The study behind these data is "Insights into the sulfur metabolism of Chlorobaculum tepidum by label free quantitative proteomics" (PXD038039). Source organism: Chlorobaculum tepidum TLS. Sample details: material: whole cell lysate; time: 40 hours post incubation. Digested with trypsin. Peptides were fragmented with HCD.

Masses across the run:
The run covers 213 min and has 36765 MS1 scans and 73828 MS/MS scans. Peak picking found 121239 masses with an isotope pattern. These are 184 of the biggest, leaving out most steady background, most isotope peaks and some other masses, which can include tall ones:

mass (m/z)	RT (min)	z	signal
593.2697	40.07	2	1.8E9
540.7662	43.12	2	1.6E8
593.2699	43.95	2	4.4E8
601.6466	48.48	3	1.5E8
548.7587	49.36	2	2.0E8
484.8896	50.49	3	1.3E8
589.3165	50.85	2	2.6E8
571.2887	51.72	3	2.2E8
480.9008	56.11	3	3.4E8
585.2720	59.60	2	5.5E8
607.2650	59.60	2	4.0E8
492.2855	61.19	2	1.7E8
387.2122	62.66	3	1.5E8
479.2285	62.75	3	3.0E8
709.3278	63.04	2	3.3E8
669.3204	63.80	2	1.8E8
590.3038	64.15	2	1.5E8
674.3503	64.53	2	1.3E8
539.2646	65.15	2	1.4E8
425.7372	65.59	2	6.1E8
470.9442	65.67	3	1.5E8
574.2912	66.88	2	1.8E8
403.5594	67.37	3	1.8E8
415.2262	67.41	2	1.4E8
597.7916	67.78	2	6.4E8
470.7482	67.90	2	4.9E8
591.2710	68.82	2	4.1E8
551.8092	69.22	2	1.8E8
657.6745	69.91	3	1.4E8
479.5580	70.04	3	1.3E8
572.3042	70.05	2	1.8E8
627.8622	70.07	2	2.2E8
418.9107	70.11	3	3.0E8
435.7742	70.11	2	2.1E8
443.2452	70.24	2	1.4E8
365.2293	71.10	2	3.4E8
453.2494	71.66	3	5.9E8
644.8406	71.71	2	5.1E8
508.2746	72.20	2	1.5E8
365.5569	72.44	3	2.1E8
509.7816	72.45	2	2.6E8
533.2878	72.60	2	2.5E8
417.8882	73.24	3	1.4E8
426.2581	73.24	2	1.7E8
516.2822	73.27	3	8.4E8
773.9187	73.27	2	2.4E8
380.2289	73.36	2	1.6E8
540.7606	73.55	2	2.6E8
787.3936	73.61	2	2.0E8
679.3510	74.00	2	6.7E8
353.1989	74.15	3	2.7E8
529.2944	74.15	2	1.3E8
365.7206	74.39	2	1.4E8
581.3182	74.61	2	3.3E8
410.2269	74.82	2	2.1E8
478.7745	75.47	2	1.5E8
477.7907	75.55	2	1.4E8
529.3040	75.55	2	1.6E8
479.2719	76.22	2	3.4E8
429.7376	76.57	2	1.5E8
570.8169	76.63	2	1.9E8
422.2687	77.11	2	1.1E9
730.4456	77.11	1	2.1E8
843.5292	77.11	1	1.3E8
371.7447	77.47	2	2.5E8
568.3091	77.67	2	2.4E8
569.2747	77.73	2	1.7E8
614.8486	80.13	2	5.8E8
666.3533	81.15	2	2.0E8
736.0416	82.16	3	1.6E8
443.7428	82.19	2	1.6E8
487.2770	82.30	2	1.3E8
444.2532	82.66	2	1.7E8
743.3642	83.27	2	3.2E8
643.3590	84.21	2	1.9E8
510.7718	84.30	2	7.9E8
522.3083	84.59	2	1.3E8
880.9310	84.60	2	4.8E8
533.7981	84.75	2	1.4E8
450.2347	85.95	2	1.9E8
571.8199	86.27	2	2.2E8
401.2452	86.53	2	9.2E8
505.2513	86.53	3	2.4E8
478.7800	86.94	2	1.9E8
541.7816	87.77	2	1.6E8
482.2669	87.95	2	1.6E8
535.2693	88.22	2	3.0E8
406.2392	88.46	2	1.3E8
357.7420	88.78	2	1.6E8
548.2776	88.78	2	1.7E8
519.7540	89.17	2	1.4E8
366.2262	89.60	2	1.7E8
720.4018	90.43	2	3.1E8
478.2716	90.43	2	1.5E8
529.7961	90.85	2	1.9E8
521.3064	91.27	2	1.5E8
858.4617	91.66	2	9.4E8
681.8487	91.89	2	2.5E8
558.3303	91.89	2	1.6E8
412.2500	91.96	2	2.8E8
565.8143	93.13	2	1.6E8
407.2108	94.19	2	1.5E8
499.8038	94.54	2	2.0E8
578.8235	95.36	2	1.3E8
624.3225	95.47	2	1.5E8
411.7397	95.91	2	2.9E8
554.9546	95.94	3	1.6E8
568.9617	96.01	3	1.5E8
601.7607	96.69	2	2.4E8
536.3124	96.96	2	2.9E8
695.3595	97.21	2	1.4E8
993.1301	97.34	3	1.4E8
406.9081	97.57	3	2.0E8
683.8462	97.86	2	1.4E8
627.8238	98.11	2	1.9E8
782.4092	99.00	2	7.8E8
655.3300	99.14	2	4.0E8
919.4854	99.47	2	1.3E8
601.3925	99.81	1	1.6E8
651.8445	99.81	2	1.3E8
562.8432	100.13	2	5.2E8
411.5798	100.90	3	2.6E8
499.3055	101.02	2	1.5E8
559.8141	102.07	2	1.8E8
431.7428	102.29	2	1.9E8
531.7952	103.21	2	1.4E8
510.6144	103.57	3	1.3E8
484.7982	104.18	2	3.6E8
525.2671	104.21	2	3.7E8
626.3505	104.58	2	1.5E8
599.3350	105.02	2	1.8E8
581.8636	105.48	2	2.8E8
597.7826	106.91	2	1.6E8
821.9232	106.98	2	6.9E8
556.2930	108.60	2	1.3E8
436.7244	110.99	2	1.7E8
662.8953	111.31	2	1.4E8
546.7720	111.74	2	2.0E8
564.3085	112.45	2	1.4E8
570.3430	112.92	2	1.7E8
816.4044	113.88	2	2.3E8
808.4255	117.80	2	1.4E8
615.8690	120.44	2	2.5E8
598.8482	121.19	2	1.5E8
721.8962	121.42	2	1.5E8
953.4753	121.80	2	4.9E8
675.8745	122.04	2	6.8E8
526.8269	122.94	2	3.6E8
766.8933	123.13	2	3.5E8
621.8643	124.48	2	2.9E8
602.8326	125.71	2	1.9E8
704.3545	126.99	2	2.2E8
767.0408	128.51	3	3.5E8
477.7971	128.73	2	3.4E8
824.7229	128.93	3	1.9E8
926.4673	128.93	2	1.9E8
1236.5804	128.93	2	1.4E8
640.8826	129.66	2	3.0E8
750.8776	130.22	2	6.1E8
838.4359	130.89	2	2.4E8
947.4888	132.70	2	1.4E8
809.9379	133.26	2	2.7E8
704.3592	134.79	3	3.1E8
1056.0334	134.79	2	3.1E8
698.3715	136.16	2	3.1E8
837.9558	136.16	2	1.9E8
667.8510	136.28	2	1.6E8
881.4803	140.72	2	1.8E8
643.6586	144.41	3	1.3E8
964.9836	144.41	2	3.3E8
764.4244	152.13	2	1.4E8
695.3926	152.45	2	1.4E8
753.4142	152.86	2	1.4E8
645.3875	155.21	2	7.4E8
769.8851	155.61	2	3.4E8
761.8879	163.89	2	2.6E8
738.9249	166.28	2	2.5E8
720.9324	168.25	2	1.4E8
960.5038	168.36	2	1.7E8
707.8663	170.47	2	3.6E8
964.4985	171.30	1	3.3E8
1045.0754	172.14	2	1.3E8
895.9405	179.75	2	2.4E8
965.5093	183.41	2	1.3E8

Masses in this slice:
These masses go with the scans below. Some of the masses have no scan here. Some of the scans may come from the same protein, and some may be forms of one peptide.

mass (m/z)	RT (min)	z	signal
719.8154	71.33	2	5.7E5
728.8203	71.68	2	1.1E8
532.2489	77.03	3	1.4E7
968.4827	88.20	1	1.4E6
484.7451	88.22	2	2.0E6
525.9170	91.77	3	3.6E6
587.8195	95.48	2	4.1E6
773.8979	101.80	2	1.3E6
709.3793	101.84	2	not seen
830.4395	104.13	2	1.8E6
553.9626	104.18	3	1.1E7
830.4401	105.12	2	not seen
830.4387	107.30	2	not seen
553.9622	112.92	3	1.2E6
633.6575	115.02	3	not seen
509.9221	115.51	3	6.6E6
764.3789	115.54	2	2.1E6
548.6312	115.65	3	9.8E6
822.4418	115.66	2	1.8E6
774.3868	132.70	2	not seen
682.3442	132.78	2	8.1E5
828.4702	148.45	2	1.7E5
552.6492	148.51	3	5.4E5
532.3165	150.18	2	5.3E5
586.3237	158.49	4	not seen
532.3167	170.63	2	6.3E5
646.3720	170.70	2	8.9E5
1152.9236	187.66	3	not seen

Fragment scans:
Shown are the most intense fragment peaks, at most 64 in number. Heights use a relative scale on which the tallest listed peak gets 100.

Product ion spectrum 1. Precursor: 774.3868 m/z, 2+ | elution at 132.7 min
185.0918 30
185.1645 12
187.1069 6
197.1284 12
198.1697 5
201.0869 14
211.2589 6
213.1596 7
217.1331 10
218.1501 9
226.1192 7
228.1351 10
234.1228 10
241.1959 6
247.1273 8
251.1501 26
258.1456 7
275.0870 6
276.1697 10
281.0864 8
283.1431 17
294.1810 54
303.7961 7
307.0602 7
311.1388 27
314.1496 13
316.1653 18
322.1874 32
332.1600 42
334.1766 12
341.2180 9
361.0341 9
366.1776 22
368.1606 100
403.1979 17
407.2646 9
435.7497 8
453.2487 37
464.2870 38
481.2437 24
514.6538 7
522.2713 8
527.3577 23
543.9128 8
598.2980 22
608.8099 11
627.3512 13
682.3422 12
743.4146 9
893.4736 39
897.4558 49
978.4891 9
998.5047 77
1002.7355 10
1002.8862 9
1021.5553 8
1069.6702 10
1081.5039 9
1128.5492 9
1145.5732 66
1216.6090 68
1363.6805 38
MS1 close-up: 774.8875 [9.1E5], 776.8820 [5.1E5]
Assignment: SPFAFTGNKFEFR [near certain]
Fragment matches: 185.0918 = b2, 314.1496 = b3-H2O, 316.1653 = int(PFA), 322.1874 = y2, 332.1600 = b3, 403.1979 = b4, 598.2980 = y4, 608.8099 = y10^2+, 682.3422 = y11^2+, 897.4558 = y7, 998.5047 = y8, 1128.5492 = y9-NH3, 1145.5732 = y9, 1216.6090 = y10, 1363.6805 = y11

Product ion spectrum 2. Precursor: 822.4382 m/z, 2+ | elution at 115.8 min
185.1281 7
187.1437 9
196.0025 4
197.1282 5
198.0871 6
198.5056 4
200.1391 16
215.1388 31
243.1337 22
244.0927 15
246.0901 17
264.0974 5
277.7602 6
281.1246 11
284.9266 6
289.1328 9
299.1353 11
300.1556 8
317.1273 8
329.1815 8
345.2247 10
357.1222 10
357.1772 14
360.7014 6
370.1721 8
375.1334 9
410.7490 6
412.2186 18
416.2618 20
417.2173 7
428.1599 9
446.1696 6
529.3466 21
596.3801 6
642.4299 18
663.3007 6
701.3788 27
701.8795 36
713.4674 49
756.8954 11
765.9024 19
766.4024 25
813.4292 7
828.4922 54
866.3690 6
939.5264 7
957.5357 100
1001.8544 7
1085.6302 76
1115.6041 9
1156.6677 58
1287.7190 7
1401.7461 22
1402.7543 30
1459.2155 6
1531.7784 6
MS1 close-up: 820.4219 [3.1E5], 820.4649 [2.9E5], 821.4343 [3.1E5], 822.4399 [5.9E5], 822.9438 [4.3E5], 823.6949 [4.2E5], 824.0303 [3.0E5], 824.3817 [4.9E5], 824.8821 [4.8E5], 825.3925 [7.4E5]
Assignment: IEGGMAKEDAILAAVR [very likely]
Fragment matches: 185.1281 = int(AI), 200.1391 = int(AK), 215.1388 = a2, 243.1337 = b2, 244.0927 = int(EGG), 246.0901 = int(GGM), 300.1556 = b3, 317.1273 = int(GGMA), 329.1815 = a4, 345.2247 = y3, 357.1772 = b4, 375.1334 = int(EGGM), 416.2618 = y4, 529.3466 = y5, 642.4299 = y6, 701.3788 = y14^2+, 701.8795 = y14^2+ 13C, 713.4674 = y7, 756.8954 = y15-H2O^2+, 765.9024 = y15^2+, 766.4024 = y15^2+ 13C, 828.4922 = y8, 939.5264 = y9-H2O, 957.5357 = y9, 1085.6302 = y10, 1156.6677 = y11, 1287.7190 = y12, 1401.7461 = y14, 1402.7543 = y14 13C

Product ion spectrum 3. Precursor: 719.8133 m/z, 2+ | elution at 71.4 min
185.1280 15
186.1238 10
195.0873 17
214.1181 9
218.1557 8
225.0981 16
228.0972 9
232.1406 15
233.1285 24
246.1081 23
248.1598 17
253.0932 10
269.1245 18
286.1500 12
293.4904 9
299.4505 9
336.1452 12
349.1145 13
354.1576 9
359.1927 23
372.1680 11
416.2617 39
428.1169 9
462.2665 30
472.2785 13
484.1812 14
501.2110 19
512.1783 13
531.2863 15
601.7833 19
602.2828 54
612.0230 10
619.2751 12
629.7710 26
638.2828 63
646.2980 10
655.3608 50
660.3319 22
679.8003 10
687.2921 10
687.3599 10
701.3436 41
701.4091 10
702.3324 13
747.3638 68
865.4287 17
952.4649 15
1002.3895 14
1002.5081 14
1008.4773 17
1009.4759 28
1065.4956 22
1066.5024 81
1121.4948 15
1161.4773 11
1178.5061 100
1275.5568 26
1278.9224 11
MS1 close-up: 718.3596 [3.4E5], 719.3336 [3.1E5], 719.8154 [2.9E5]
Assignment: YPGD(-h2o)NYSEDLQR [very likely]
Fragment matches: 233.1285 = a2, 286.1500 = y2-NH3, 416.2617 = y3, 512.1783 = b5-NH3, 531.2863 = y4, 629.7710 = y11-NH3^2+, 638.2828 = y11^2+, 660.3319 = y5, 747.3638 = y6, 1121.4948 = y9, 1161.4773 = y10-NH3, 1178.5061 = y10, 1275.5568 = y11

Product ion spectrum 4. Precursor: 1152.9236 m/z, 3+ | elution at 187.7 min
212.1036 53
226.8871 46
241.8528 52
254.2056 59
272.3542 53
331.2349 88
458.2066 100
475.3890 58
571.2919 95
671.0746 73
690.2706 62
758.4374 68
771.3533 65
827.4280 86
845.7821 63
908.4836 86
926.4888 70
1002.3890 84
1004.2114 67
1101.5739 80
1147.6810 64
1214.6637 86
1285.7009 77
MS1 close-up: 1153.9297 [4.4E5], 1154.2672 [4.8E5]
Assignment: AVGSSQPISVPNM(ox)VLNTIM(ox)AEALDDLNAEILAK [toss-up]
Fragment matches: 331.2349 = y3, 458.2066 = int(VPNM(ox)), 571.2919 = int(PNM(ox)VL), 758.4374 = y7, 827.4280 = b9, 908.4836 = b10-H2O, 926.4888 = b10, 1101.5739 = y10, 1214.6637 = y11, 1285.7009 = y12

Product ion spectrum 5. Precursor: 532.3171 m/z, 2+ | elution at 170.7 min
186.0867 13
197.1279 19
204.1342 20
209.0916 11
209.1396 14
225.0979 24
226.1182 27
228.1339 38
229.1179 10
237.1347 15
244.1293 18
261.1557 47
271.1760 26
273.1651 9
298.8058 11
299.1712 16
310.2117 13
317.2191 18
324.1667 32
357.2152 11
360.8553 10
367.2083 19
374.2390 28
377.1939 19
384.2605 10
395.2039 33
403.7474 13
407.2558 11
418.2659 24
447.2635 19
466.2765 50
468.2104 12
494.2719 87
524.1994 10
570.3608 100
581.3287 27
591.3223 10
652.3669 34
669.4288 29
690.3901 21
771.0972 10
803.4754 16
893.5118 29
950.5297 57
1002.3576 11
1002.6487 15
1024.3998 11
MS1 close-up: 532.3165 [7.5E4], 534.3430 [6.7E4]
Assignment: GLSHVPVLNK [near certain]
Fragment matches: 197.1279 = int(VP), 209.1396 = int(HV-CO), 225.0979 = int(SH), 228.1339 = int(LN), 237.1347 = int(HV), 244.1293 = y2-NH3, 261.1557 = y2, 310.2117 = int(PVL), 324.1667 = int(SHV), 357.2152 = y3-NH3, 367.2083 = a4, 374.2390 = y3, 377.1939 = b4-H2O, 395.2039 = b4, 403.7474 = y7^2+, 447.2635 = y8^2+, 466.2765 = a5, 494.2719 = b5, 570.3608 = y5, 591.3223 = b6, 669.4288 = y6, 690.3901 = b7, 803.4754 = b8, 893.5118 = y8

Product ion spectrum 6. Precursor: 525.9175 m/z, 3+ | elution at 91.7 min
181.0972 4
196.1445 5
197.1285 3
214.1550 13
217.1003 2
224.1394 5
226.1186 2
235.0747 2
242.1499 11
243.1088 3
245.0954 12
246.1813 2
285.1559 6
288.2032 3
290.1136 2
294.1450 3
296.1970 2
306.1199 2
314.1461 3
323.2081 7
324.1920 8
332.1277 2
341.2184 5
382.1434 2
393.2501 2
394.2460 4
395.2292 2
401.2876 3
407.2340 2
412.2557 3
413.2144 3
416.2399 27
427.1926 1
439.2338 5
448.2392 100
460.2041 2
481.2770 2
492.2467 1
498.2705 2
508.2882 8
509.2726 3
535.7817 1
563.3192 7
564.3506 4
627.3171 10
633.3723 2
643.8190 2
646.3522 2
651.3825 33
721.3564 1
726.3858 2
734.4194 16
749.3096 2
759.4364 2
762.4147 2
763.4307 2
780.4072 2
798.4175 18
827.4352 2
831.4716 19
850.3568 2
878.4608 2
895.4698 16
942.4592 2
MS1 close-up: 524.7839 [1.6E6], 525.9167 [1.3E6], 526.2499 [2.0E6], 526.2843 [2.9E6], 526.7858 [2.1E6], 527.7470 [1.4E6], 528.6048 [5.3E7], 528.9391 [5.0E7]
Assignment: AW(diox)TDKDTVSM(ox)FVK [toss-up]
Fragment matches: 197.1285 = y3^2+, 246.1813 = y2, 290.1136 = b2, 393.2501 = y3, 535.7817 = y9^2+, 563.3192 = y5-CH4SO, 627.3171 = y5, 643.8190 = y11^2+, 726.3858 = y6, 749.3096 = b6, 763.4307 = y7-CH4SO, 827.4352 = y7, 850.3568 = b7, 878.4608 = y8-CH4SO, 942.4592 = y8

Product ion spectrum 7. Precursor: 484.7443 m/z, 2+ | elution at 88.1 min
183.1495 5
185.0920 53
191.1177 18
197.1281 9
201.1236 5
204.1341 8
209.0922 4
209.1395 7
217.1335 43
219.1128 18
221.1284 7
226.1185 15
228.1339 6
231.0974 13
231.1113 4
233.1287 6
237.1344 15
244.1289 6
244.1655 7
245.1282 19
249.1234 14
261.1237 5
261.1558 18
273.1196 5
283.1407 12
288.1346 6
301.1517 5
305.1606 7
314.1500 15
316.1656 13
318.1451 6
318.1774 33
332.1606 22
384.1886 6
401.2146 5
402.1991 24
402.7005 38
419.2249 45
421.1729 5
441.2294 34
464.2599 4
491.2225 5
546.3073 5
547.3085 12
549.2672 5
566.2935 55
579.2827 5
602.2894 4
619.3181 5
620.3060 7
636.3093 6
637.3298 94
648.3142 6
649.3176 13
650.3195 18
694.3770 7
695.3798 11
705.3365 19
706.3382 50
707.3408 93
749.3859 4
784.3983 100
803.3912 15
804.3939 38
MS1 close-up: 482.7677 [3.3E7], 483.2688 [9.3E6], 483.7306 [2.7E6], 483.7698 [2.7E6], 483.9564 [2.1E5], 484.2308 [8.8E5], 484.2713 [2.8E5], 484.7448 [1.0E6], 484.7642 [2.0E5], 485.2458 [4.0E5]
Relative to scan 1, this peptide measures about 579.28 Da lighter. Recurring here: scan 1's b2 and b3. Moved by the same mass: scan 1's y7 to 318.1774 (y3 here), y8 to 419.2249 (y4 here), y9 to 566.2935 (y5 here), y10 to 637.3298 (y6 here), y11 to 784.3983 (y7 here).
Assignment: SPFAFTGNK [near certain]
Fragment matches: 185.0920 = b2, 191.1177 = int(FA-CO), 217.1335 = int(PF-CO), 219.1128 = int(FA), 221.1284 = int(FT-CO), 231.1113 = int(FT-H2O), 244.1289 = y2-NH3, 245.1282 = int(PF), 249.1234 = int(FT), 261.1558 = y2, 273.1196 = int(TGN), 301.1517 = y3-NH3, 314.1500 = b3-H2O, 316.1656 = int(PFA), 318.1774 = y3, 332.1606 = b3, 384.1886 = y7-NH3^2+, 401.2146 = y4-H2O, 402.1991 = y4-NH3, 419.2249 = y4, 441.2294 = y8^2+, 549.2672 = y5-NH3, 566.2935 = y5, 619.3181 = y6-H2O, 620.3060 = y6-NH3, 637.3298 = y6, 784.3983 = y7

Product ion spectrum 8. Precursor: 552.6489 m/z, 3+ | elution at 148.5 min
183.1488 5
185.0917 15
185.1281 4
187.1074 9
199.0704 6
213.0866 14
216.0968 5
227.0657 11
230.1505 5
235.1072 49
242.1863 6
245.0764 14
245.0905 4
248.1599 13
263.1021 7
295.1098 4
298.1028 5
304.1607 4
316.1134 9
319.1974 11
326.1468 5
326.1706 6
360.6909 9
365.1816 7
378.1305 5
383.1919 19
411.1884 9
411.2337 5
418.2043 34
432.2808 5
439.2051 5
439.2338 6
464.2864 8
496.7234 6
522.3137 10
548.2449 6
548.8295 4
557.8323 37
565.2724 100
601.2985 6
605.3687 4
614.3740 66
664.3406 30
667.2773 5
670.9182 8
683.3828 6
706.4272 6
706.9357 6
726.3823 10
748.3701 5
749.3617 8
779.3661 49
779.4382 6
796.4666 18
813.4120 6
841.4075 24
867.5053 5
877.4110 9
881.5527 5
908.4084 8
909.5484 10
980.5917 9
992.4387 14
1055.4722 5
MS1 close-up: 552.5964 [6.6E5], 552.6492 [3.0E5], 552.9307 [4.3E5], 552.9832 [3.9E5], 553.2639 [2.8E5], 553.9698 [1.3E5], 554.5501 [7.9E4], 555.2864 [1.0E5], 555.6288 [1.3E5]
Assignment: EDAILAAVRDGIIATK [near certain]
Fragment matches: 227.0657 = b2-H2O, 230.1505 = y2-H2O, 245.0764 = b2, 248.1599 = y2, 298.1028 = b3-H2O, 316.1134 = b3, 319.1974 = y3, 411.1884 = b4-H2O, 432.2808 = y4, 522.3137 = y10^2+, 548.8295 = y11-H2O^2+, 557.8323 = y11^2+, 605.3687 = y12-H2O^2+, 614.3740 = y12^2+, 670.9182 = y13^2+, 706.4272 = y14^2+
Probable co-eluting peptide: DPLKM(ox)FEDVFNER (3+), giving 213.0866 = b2, 304.1607 = y2, 326.1706 = b3, 418.2043 = y3, 565.2724 = y4, 601.2985 = b5, 664.3406 = y5, 748.3701 = b6, 779.3661 = y6, 877.4110 = b7, 908.4084 = y7, 992.4387 = b8, 1055.4722 = y8

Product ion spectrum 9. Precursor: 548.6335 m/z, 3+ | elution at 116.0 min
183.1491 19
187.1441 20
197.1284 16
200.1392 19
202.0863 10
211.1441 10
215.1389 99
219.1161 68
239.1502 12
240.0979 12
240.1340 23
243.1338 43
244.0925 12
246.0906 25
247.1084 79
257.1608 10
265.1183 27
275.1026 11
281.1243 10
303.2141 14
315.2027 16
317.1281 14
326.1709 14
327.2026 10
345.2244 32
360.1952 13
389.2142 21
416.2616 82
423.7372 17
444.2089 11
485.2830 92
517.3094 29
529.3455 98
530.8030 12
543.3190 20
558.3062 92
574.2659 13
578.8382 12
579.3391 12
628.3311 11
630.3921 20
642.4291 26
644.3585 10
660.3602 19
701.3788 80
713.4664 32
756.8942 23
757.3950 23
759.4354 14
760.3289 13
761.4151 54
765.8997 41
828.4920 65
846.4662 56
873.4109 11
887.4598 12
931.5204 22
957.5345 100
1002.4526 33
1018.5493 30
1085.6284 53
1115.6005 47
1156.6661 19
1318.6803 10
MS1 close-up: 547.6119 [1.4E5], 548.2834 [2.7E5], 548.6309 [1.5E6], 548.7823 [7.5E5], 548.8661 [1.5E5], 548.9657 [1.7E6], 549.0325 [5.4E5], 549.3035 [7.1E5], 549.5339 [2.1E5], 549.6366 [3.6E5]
Same neutral mass as scan 2, at another charge and at about the same time. The peaks in common include that scan's y6, y7, y8, y9, y10, y11, y14^2+ and y15^2+.
Assignment: IEGGMAKEDAILAAVR [near certain]
Fragment matches: 200.1392 = int(AK), 215.1389 = a2, 243.1338 = b2, 244.0925 = int(EGG), 246.0906 = int(GGM), 257.1608 = y2-NH3, 317.1281 = int(GGMA), 345.2244 = y3, 416.2616 = y4, 444.2089 = int(AKED), 529.3455 = y5, 543.3190 = y10^2+, 578.8382 = y11^2+, 579.3391 = y11^2+ 13C, 642.4291 = y6, 644.3585 = y12^2+, 701.3788 = y14^2+, 713.4664 = y7, 756.8942 = y15-H2O^2+, 757.3950 = y15-H2O^2+ 13C, 765.8997 = y15^2+, 828.4920 = y8, 957.5345 = y9, 1002.4526 = b10, 1085.6284 = y10, 1156.6661 = y11
Probable co-eluting peptide: M(ox)VIGIPSGITEVEKR (3+), giving 303.2141 = y2, 360.1952 = b3, 761.4151 = y6, 931.5204 = y8, 1018.5493 = y9, 1115.6005 = y10

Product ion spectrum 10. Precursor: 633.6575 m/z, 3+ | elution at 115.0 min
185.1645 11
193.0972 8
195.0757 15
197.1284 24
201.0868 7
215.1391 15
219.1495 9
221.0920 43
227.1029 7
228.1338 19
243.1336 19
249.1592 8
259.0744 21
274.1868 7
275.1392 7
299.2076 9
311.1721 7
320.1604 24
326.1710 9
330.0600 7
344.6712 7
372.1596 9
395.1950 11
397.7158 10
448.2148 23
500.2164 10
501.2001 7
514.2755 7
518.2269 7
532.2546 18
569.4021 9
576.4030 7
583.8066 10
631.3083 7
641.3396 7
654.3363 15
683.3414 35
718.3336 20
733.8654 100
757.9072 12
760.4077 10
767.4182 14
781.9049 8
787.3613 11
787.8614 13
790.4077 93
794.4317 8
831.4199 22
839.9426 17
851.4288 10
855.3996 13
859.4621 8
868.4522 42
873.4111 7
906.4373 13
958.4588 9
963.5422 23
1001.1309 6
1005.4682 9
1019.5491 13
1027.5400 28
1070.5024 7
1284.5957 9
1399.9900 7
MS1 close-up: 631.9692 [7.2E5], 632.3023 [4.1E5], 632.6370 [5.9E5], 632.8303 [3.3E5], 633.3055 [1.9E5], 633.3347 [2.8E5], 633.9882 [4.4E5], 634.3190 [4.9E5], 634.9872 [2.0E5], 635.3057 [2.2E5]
Assignment: YGVLTAEEIESRYNVR [very likely]
Fragment matches: 193.0972 = a2, 197.1284 = int(LT-H2O), 201.0868 = int(AE), 215.1391 = int(LT), 221.0920 = b2, 243.1336 = int(EI), 274.1868 = y2, 320.1604 = b3, 397.7158 = y6^2+, 683.3414 = y11^2+, 733.8654 = y12^2+, 790.4077 = y13^2+, 794.4317 = y6, 839.9426 = y14^2+, 868.4522 = y15^2+, 906.4373 = y7-NH3
Probable co-eluting peptide: QM(ox)LEIGGQPVIWHTM(ox)K (3+), giving 395.1950 = y3, 518.2269 = b4, 532.2546 = y4, 631.3083 = b5, 718.3336 = y5, 831.4199 = y6, 873.4111 = b8, 1027.5400 = y8

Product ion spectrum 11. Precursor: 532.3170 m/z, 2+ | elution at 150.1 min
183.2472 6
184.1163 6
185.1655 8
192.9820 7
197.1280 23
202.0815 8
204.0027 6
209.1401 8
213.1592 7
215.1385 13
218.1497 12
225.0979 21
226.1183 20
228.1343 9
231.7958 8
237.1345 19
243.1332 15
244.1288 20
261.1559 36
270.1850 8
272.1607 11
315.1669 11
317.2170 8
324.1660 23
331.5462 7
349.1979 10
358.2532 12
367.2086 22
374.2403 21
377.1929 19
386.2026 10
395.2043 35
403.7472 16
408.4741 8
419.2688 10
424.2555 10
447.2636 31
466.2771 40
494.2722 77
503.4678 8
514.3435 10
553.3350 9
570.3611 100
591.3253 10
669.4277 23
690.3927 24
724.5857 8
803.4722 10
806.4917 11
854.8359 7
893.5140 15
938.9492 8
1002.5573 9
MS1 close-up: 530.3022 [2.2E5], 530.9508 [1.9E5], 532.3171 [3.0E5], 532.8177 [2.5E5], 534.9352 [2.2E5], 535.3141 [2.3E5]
Same precursor as scan 5, but 21 min earlier. Recurring here: scan 5's b8, y2, y3, y5, y6, y7^2+, y8 and y8^2+.
Assignment: GLSHVPVLNK [near certain]
Fragment matches: 185.1655 = int(VL-CO), 197.1280 = int(VP), 209.1401 = int(HV-CO), 213.1592 = int(VL), 225.0979 = int(SH), 228.1343 = int(LN), 237.1345 = int(HV), 244.1288 = y2-NH3, 261.1559 = y2, 324.1660 = int(SHV), 367.2086 = a4, 374.2403 = y3, 377.1929 = b4-H2O, 395.2043 = b4, 403.7472 = y7^2+, 424.2555 = int(PVLN), 447.2636 = y8^2+, 466.2771 = a5, 494.2722 = b5, 553.3350 = y5-NH3, 570.3611 = y5, 591.3253 = b6, 669.4277 = y6, 690.3927 = b7, 803.4722 = b8, 806.4917 = y7, 893.5140 = y8

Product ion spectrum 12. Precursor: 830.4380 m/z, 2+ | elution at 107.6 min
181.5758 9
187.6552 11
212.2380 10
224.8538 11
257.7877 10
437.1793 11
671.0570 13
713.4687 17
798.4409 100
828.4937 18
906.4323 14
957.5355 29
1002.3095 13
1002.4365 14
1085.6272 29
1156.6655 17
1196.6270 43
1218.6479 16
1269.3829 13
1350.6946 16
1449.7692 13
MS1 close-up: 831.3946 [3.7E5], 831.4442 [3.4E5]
Compared with scan 9, the neutral mass is about 15.98 Da heavier. The peaks in common include that scan's y7, y8, y9, y10 and y11.
Assignment: IEGGM(ox)AKEDAILAAVR [very likely]
Fragment matches: 713.4687 = y7, 798.4409 = parent-CH4SO^2+, 828.4937 = y8, 957.5355 = y9, 1085.6272 = y10, 1156.6655 = y11

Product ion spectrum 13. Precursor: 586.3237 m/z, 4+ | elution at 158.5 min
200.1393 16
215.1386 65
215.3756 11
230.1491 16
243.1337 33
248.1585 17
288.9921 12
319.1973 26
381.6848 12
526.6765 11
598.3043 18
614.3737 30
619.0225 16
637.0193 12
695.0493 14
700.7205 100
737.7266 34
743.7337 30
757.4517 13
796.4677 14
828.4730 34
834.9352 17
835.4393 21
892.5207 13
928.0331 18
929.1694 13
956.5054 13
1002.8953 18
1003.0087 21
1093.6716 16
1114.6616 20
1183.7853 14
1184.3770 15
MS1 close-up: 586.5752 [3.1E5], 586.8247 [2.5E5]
Against scan 8, this peptide measures about 686.34 Da heavier. Shared peaks include scan 8's y2, y3 and y12^2+.
Assignment: IEGGMAKEDAILAAVRDGIIATK [very likely]
Fragment matches: 200.1393 = int(AK), 215.1386 = a2, 230.1491 = y2-H2O, 243.1337 = b2, 248.1585 = y2, 319.1973 = y3, 614.3737 = y12^2+, 619.0225 = y18^3+, 700.7205 = y21^3+, 743.7337 = y22^3+, 828.4730 = y16^2+, 892.5207 = y17^2+, 928.0331 = y18^2+, 1114.6616 = y11

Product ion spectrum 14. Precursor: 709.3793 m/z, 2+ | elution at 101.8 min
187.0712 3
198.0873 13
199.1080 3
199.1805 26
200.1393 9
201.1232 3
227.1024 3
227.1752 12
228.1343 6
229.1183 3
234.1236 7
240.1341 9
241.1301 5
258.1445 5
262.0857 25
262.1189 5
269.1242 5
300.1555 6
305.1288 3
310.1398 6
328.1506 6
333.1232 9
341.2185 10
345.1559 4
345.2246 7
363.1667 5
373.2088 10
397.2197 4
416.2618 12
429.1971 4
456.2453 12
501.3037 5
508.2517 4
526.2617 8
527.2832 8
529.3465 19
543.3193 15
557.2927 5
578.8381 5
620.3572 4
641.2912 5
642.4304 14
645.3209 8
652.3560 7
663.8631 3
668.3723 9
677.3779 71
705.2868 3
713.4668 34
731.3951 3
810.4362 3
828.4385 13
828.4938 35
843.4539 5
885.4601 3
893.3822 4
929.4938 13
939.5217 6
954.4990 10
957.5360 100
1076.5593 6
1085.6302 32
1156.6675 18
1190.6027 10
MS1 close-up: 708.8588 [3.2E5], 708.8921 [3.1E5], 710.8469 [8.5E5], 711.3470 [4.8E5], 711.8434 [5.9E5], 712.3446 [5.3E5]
Against scan 12, this peptide measures about 242.12 Da lighter. Recurring here: scan 12's y7, y8, y9, y10 and y11.
Assignment: GGM(ox)AKEDAILAAVR [near certain]
Fragment matches: 187.0712 = int(DA), 198.0873 = b3-CH4SO, 199.1805 = int(IL-CO), 200.1393 = int(AK), 227.1752 = int(IL), 240.1341 = int(KE-H2O), 258.1445 = int(KE), 262.0857 = b3, 269.1242 = b4-CH4SO, 300.1555 = int(DAI), 305.1288 = a4, 333.1232 = b4, 345.2246 = y3, 397.2197 = b5-CH4SO, 416.2618 = y4, 429.1971 = int(EDAI), 526.2617 = b6-CH4SO, 529.3465 = y5, 543.3193 = y10^2+, 578.8381 = y11^2+, 620.3572 = y12-CH4SO^2+, 641.2912 = b7-CH4SO, 642.4304 = y6, 652.3560 = y12^2+, 677.3779 = parent-CH4SO^2+, 705.2868 = b7, 713.4668 = y7, 828.4938 = y8, 939.5217 = y9-H2O, 957.5360 = y9, 1085.6302 = y10, 1156.6675 = y11

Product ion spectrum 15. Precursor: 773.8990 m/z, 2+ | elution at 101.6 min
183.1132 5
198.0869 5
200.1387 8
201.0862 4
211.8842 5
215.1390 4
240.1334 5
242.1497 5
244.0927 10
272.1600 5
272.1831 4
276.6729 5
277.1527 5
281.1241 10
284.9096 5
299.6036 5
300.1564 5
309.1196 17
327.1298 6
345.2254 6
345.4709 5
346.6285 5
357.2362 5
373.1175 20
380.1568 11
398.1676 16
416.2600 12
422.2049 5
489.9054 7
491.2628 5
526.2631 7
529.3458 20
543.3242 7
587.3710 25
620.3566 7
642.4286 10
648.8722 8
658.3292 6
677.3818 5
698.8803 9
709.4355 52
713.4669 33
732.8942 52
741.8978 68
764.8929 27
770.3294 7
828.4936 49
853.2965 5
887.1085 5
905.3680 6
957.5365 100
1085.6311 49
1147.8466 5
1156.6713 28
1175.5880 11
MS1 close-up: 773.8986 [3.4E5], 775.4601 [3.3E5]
Compared with scan 12, the neutral mass is about 113.08 Da lighter. Recurring here: scan 12's y7, y8, y9, y10 and y11.
Assignment: EGGM(ox)AKEDAILAAVR [near certain]
Fragment matches: 200.1387 = int(AK), 242.1497 = int(AAV), 244.0927 = b3, 300.1564 = int(DAI), 327.1298 = b4-CH4SO, 345.2254 = y3, 357.2362 = y7^2+, 373.1175 = b4-H2O, 398.1676 = b5-CH4SO, 416.2600 = y4, 526.2631 = b6-CH4SO, 529.3458 = y5, 543.3242 = y10^2+, 642.4286 = y6, 713.4669 = y7, 741.8978 = parent-CH4SO^2+, 764.8929 = parent-H2O^2+, 770.3294 = b8-CH4SO, 828.4936 = y8, 905.3680 = b9, 957.5365 = y9, 1085.6311 = y10, 1156.6713 = y11

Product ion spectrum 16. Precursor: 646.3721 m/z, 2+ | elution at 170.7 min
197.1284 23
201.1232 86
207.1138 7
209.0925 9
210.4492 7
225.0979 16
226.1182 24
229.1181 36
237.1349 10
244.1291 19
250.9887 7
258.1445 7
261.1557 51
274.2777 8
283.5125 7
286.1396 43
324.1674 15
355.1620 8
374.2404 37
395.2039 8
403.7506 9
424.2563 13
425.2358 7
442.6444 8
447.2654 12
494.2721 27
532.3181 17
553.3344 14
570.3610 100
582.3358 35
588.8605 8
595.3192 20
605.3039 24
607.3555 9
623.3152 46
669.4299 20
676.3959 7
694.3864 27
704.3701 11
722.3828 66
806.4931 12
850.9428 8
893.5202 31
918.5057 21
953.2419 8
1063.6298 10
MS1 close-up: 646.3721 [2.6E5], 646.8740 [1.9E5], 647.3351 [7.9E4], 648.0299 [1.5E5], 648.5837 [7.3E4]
Against scan 5, the neutral mass is about 228.11 Da heavier. Shared peaks include scan 5's y2, y3, y5, y6, y7^2+, y8 and y8^2+. Moved by the same mass: scan 5's b4 to 623.3152 (b6 here), b5 to 722.3828 (b7 here), b7 to 918.5057 (b9 here).
Assignment: DLGLSHVPVLNK [near certain]
Fragment matches: 197.1284 = int(VP), 201.1232 = a2, 225.0979 = int(SH), 229.1181 = b2, 237.1349 = int(HV), 244.1291 = y2-NH3, 258.1445 = a3, 261.1557 = y2, 286.1396 = b3, 324.1674 = int(SHV), 374.2404 = y3, 395.2039 = int(GLSH), 403.7506 = y7^2+, 424.2563 = int(PVLN), 447.2654 = y8^2+, 532.3181 = y10^2+, 553.3344 = y5-NH3, 570.3610 = y5, 588.8605 = y11^2+, 595.3192 = a6, 605.3039 = b6-H2O, 623.3152 = b6, 669.4299 = y6, 694.3864 = a7, 704.3701 = b7-H2O, 722.3828 = b7, 806.4931 = y7, 893.5202 = y8, 918.5057 = b9, 1063.6298 = y10

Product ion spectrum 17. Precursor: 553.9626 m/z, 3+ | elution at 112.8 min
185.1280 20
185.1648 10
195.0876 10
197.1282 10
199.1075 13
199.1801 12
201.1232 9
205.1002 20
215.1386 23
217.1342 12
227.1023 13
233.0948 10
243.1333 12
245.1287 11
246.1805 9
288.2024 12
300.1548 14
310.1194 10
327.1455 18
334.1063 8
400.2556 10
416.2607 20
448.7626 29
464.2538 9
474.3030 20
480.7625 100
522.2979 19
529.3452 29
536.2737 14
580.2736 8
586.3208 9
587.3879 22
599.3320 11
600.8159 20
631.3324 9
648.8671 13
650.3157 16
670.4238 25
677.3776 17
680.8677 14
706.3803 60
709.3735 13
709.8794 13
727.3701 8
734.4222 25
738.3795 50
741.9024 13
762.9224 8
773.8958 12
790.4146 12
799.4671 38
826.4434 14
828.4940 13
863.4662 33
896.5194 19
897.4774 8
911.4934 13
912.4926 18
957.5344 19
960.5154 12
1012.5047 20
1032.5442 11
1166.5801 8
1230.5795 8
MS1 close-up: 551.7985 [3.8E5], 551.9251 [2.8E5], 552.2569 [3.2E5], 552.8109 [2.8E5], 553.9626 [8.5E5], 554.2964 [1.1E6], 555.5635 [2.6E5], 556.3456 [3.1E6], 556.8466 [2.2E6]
Compared with scan 9, this peptide measures about 15.99 Da heavier. The peaks in common include that scan's b2, y4, y5, y8 and y9. Moved by the same mass, divided by the ion's charge: scan 9's y14^2+ to 709.3735, y15^2+ to 773.8958.
Assignment: IEGGM(ox)AKEDAILAAVR [very likely]; alternatively ALDVLRNEVADM(ox)AVK [long shot]
The evidence is split between these peptides.
Fragment matches for the leading candidate: 215.1386 = a2, 243.1333 = b2, 300.1548 = b3, 416.2607 = y4, 529.3452 = y5, 648.8671 = y13-CH4SO^2+, 677.3776 = y14-CH4SO^2+, 680.8677 = y13^2+, 709.3735 = y14^2+, 709.8794 = y14^2+ 13C, 741.9024 = y15-CH4SO^2+, 773.8958 = y15^2+, 828.4940 = y8, 957.5344 = y9
Probable co-eluting peptide: FPEM(ox)ISVLR (2+), giving 245.1287 = b2, 288.2024 = y2, 474.3030 = y4, 587.3879 = y5, 734.4222 = y6, 863.4662 = y7, 960.5154 = y8

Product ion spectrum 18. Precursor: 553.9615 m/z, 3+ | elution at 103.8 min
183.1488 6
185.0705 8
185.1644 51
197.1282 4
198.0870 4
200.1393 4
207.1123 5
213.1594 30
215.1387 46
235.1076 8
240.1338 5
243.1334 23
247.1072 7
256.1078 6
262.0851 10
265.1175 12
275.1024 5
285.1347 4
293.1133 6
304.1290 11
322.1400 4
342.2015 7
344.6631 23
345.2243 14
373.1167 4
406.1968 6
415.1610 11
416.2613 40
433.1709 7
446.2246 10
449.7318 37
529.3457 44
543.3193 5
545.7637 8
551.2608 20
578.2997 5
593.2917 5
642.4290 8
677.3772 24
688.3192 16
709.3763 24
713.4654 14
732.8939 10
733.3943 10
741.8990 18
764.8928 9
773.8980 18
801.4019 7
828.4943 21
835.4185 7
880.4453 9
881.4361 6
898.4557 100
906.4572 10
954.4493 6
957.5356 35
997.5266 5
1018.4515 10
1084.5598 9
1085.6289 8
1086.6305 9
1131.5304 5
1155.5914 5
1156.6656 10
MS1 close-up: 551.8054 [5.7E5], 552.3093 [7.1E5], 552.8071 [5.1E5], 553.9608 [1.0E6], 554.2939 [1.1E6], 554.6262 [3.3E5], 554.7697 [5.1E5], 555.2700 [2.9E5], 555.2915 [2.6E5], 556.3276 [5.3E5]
Same neutral mass as scan 12, in a different charge state, but 4 min earlier. Shared peaks include that scan's y7, y8, y9, y10 and y11.
Assignment: IEGGM(ox)AKEDAILAAVR [near certain]
Fragment matches: 215.1387 = a2, 243.1334 = b2, 262.0851 = int(GGM(ox)), 345.2243 = y3, 416.2613 = y4, 529.3457 = y5, 543.3193 = y10^2+, 642.4290 = y6, 677.3772 = y14-CH4SO^2+, 709.3763 = y14^2+, 713.4654 = y7, 741.8990 = y15-CH4SO^2+, 764.8928 = y15-H2O^2+, 773.8980 = y15^2+, 828.4943 = y8, 954.4493 = b10-CH4SO, 957.5356 = y9, 1018.4515 = b10, 1085.6289 = y10, 1086.6305 = y10 13C, 1131.5304 = b11, 1156.6656 = y11

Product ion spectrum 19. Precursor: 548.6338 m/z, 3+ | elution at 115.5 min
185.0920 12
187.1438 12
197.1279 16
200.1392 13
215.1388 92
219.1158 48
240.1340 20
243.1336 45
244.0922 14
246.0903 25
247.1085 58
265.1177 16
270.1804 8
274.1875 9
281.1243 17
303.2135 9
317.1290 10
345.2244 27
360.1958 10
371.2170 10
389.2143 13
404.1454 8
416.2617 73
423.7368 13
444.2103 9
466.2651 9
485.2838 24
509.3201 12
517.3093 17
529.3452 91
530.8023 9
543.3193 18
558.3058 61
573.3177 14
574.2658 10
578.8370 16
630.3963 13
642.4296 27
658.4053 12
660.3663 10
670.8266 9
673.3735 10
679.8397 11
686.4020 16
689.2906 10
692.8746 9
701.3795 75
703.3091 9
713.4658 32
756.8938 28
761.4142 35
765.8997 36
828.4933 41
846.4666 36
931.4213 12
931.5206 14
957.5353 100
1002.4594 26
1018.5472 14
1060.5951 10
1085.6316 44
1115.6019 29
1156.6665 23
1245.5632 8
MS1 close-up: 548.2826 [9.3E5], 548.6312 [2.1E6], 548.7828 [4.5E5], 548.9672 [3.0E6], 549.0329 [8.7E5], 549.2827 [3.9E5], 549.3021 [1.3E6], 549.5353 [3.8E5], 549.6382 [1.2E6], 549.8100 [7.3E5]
Same precursor as scan 9. The peaks in common include scan 9's y8, y9, y10, y10^2+, y11, y11^2+, y14^2+ and y15^2+.
Assignment: IEGGMAKEDAILAAVR [near certain]
Fragment matches: 200.1392 = int(AK), 215.1388 = a2, 243.1336 = b2, 244.0922 = int(EGG), 246.0903 = int(GGM), 274.1875 = y2, 317.1290 = int(GGMA), 345.2244 = y3, 416.2617 = y4, 444.2103 = int(AKED), 529.3452 = y5, 543.3193 = y10^2+, 578.8370 = y11^2+, 642.4296 = y6, 701.3795 = y14^2+, 713.4658 = y7, 756.8938 = y15-H2O^2+, 765.8997 = y15^2+, 828.4933 = y8, 931.4213 = b9, 957.5353 = y9, 1002.4594 = b10, 1085.6316 = y10, 1156.6665 = y11
Probable co-eluting peptide: M(ox)VIGIPSGITEVEKR (3+), giving 303.2135 = y2, 360.1958 = b3, 660.3663 = y5, 761.4142 = y6, 931.5206 = y8, 1018.5472 = y9, 1115.6019 = y10

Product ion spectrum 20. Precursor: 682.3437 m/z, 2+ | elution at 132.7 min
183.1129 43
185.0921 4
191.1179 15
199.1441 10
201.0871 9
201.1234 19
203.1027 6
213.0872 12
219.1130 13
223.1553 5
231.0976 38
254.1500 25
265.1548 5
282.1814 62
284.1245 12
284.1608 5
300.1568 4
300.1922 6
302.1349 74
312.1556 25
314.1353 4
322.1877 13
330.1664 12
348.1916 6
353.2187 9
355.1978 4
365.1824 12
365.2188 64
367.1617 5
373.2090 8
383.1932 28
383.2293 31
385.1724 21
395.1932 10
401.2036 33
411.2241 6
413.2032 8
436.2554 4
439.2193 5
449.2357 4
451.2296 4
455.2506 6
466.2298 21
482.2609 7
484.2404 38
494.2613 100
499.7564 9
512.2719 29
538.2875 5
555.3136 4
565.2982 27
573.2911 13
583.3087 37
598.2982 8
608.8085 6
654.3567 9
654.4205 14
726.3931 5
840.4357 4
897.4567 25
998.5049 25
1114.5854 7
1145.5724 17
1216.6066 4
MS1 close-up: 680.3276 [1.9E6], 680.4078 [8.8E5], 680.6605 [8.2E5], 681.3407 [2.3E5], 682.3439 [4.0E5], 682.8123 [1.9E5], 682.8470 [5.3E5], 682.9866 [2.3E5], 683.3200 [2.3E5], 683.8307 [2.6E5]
Compared with scan 1, this peptide measures about 184.09 Da lighter. Shared peaks include that scan's y2, y4, y7, y8, y9, y10 and y10^2+. Moved by the same mass: scan 1's b4 to 219.1130 (b2 here).
Assignment: FAFTGNKFEFR [near certain]
Fragment matches: 191.1179 = a2, 219.1130 = b2, 322.1877 = y2, 449.2357 = y7^2+, 451.2296 = y3, 499.7564 = y8^2+, 573.2911 = y9^2+, 598.2982 = y4, 608.8085 = y10^2+, 726.3931 = y5, 840.4357 = y6, 897.4567 = y7, 998.5049 = y8, 1145.5724 = y9, 1216.6066 = y10

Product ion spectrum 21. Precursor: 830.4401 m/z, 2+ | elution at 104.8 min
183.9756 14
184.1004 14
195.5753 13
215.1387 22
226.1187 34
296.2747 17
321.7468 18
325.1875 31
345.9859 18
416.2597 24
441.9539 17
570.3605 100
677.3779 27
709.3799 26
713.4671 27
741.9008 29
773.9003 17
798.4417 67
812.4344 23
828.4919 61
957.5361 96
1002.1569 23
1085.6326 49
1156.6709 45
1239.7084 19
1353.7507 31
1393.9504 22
Same neutral mass as scan 17, at another charge, but 8 min earlier. Shared peaks include scan 17's y4, y8, y9, y14^2+ and y15^2+.
Assignment: IEGGM(ox)AKEDAILAAVR [near certain]
Fragment matches: 215.1387 = a2, 416.2597 = y4, 677.3779 = y14-CH4SO^2+, 709.3799 = y14^2+, 713.4671 = y7, 741.9008 = y15-CH4SO^2+, 773.9003 = y15^2+, 798.4417 = parent-CH4SO^2+, 828.4919 = y8, 957.5361 = y9, 1085.6326 = y10, 1156.6709 = y11, 1239.7084 = y12-CH4SO, 1353.7507 = y14-CH4SO

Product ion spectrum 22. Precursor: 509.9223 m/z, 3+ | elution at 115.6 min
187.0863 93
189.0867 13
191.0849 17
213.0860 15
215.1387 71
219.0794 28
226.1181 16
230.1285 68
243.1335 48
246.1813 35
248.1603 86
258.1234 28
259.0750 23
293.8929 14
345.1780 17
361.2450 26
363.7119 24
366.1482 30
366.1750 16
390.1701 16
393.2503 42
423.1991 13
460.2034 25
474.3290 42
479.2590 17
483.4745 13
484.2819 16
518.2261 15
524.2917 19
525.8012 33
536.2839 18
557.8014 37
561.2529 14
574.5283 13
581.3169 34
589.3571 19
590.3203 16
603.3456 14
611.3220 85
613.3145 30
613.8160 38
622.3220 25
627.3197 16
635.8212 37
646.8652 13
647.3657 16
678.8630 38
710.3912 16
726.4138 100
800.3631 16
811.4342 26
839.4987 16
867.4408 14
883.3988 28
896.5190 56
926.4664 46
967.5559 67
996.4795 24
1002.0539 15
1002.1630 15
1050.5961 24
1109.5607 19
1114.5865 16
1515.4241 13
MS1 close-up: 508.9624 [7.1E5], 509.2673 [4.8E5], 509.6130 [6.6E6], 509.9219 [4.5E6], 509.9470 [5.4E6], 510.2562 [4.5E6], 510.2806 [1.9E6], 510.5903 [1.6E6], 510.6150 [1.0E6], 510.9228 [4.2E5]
Assignment: AWTDKDTVSMFVK [near certain]
Fragment matches: 230.1285 = a2, 246.1813 = y2, 258.1234 = b2, 345.1780 = int(TDK), 366.1482 = int(SMF), 393.2503 = y3, 460.2034 = int(TDKD), 524.2917 = y4, 611.3220 = y5, 635.8212 = y11^2+, 710.3912 = y6, 800.3631 = b7-H2O, 811.4342 = y7, 926.4664 = y8
Probable co-eluting peptide: AVLEM(ox)AGIHDILTK (3+), giving 248.1603 = y2, 361.2450 = y3, 474.3290 = y4, 589.3571 = y5, 726.4138 = y6, 839.4987 = y7, 896.5190 = y8, 967.5559 = y9, 1114.5865 = y10

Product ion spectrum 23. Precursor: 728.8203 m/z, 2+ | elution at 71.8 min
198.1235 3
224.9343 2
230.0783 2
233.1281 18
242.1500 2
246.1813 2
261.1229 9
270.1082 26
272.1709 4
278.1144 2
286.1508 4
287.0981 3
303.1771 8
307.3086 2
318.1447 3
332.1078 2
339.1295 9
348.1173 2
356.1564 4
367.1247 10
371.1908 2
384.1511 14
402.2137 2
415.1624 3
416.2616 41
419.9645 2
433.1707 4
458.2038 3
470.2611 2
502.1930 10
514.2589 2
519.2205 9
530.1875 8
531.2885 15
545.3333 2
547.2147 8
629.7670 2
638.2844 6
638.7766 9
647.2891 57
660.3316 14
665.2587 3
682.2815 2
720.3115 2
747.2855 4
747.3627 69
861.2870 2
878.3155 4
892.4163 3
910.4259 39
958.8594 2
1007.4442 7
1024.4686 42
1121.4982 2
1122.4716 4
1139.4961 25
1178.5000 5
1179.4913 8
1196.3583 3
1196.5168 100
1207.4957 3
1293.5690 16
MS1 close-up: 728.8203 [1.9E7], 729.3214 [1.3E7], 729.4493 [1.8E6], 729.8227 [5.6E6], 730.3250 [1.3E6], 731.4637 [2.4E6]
Compared with scan 3, the neutral mass is about 18.01 Da heavier. The peaks in common include scan 3's y3, y4, y5 and y6. Moved by the same mass, divided by the ion's charge: that scan's y9 to 1139.4961, y10 to 1196.5168, y11 to 1293.5690, y11^2+ to 647.2891.
Assignment: YPGDNYSEDLQR [near certain]
Fragment matches: 230.0783 = int(DN), 233.1281 = a2, 242.1500 = int(LQ), 261.1229 = b2, 270.1082 = int(PGD), 278.1144 = int(NY), 286.1508 = y2-NH3, 287.0981 = int(GDN), 303.1771 = y2, 318.1447 = b3, 332.1078 = int(SED), 384.1511 = int(PGDN), 415.1624 = b4-H2O, 416.2616 = y3, 433.1707 = b4, 514.2589 = y4-NH3, 519.2205 = a5, 530.1875 = b5-NH3, 531.2885 = y4, 547.2147 = b5, 638.2844 = y11-H2O^2+, 638.7766 = y11-NH3^2+, 647.2891 = y11^2+, 660.3316 = y5, 720.3115 = parent-NH3^2+, 747.3627 = y6, 892.4163 = y7-H2O, 910.4259 = y7, 1007.4442 = y8-NH3, 1024.4686 = y8, 1122.4716 = y9-NH3, 1139.4961 = y9, 1178.5000 = y10-H2O, 1179.4913 = y10-NH3, 1196.5168 = y10, 1293.5690 = y11

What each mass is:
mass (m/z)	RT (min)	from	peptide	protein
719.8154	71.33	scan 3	YPGD(-h2o)NYSEDLQR	glnA
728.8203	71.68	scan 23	YPGDNYSEDLQR	glnA
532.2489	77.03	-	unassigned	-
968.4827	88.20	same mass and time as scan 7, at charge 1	SPFAFTGNK	glnA
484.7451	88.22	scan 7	SPFAFTGNK	glnA
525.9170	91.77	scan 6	AW(diox)TDKDTVSM(ox)FVK (only a guess)	glnA, if the peptide is right
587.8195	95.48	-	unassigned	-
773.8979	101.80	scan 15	EGGM(ox)AKEDAILAAVR	glnA
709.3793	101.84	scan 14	GGM(ox)AKEDAILAAVR	glnA
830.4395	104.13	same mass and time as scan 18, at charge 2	IEGGM(ox)AKEDAILAAVR	glnA
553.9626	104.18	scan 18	IEGGM(ox)AKEDAILAAVR	glnA
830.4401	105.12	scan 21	IEGGM(ox)AKEDAILAAVR	glnA
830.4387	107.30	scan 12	IEGGM(ox)AKEDAILAAVR	glnA
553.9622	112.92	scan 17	IEGGM(ox)AKEDAILAAVR	glnA
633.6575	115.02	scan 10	YGVLTAEEIESRYNVR	glnA
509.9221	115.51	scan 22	AWTDKDTVSMFVK	glnA
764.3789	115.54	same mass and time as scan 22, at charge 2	AWTDKDTVSMFVK	glnA
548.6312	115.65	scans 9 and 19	IEGGMAKEDAILAAVR	glnA
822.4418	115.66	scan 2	IEGGMAKEDAILAAVR	glnA
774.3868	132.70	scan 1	SPFAFTGNKFEFR	glnA
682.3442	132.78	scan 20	FAFTGNKFEFR	glnA
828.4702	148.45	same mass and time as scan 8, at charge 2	EDAILAAVRDGIIATK	glnA
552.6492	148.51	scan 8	EDAILAAVRDGIIATK	glnA
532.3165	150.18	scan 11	GLSHVPVLNK	glnA
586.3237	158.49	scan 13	IEGGMAKEDAILAAVRDGIIATK	glnA
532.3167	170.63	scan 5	GLSHVPVLNK	glnA
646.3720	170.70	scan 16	DLGLSHVPVLNK	glnA
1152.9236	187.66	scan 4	AVGSSQPISVPNM(ox)VLNTIM(ox)AEALDDLNAEILAK (uncertain)	glnA, if the peptide is right

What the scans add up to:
- Scans 1, 2, 3, 5, 7, 8, 9, 10, 11, 12, 13, 14, 15, 16, 17, 18, 19, 20, 21, 22 and 23: 13 peptides of Glutamine synthetase (glnA, Q8KCK4). These scans cover residues 426-437, 446-458, 492-514, 518-529 and 548-576 of its 714 residues. Scans 4 and 6 may belong here too.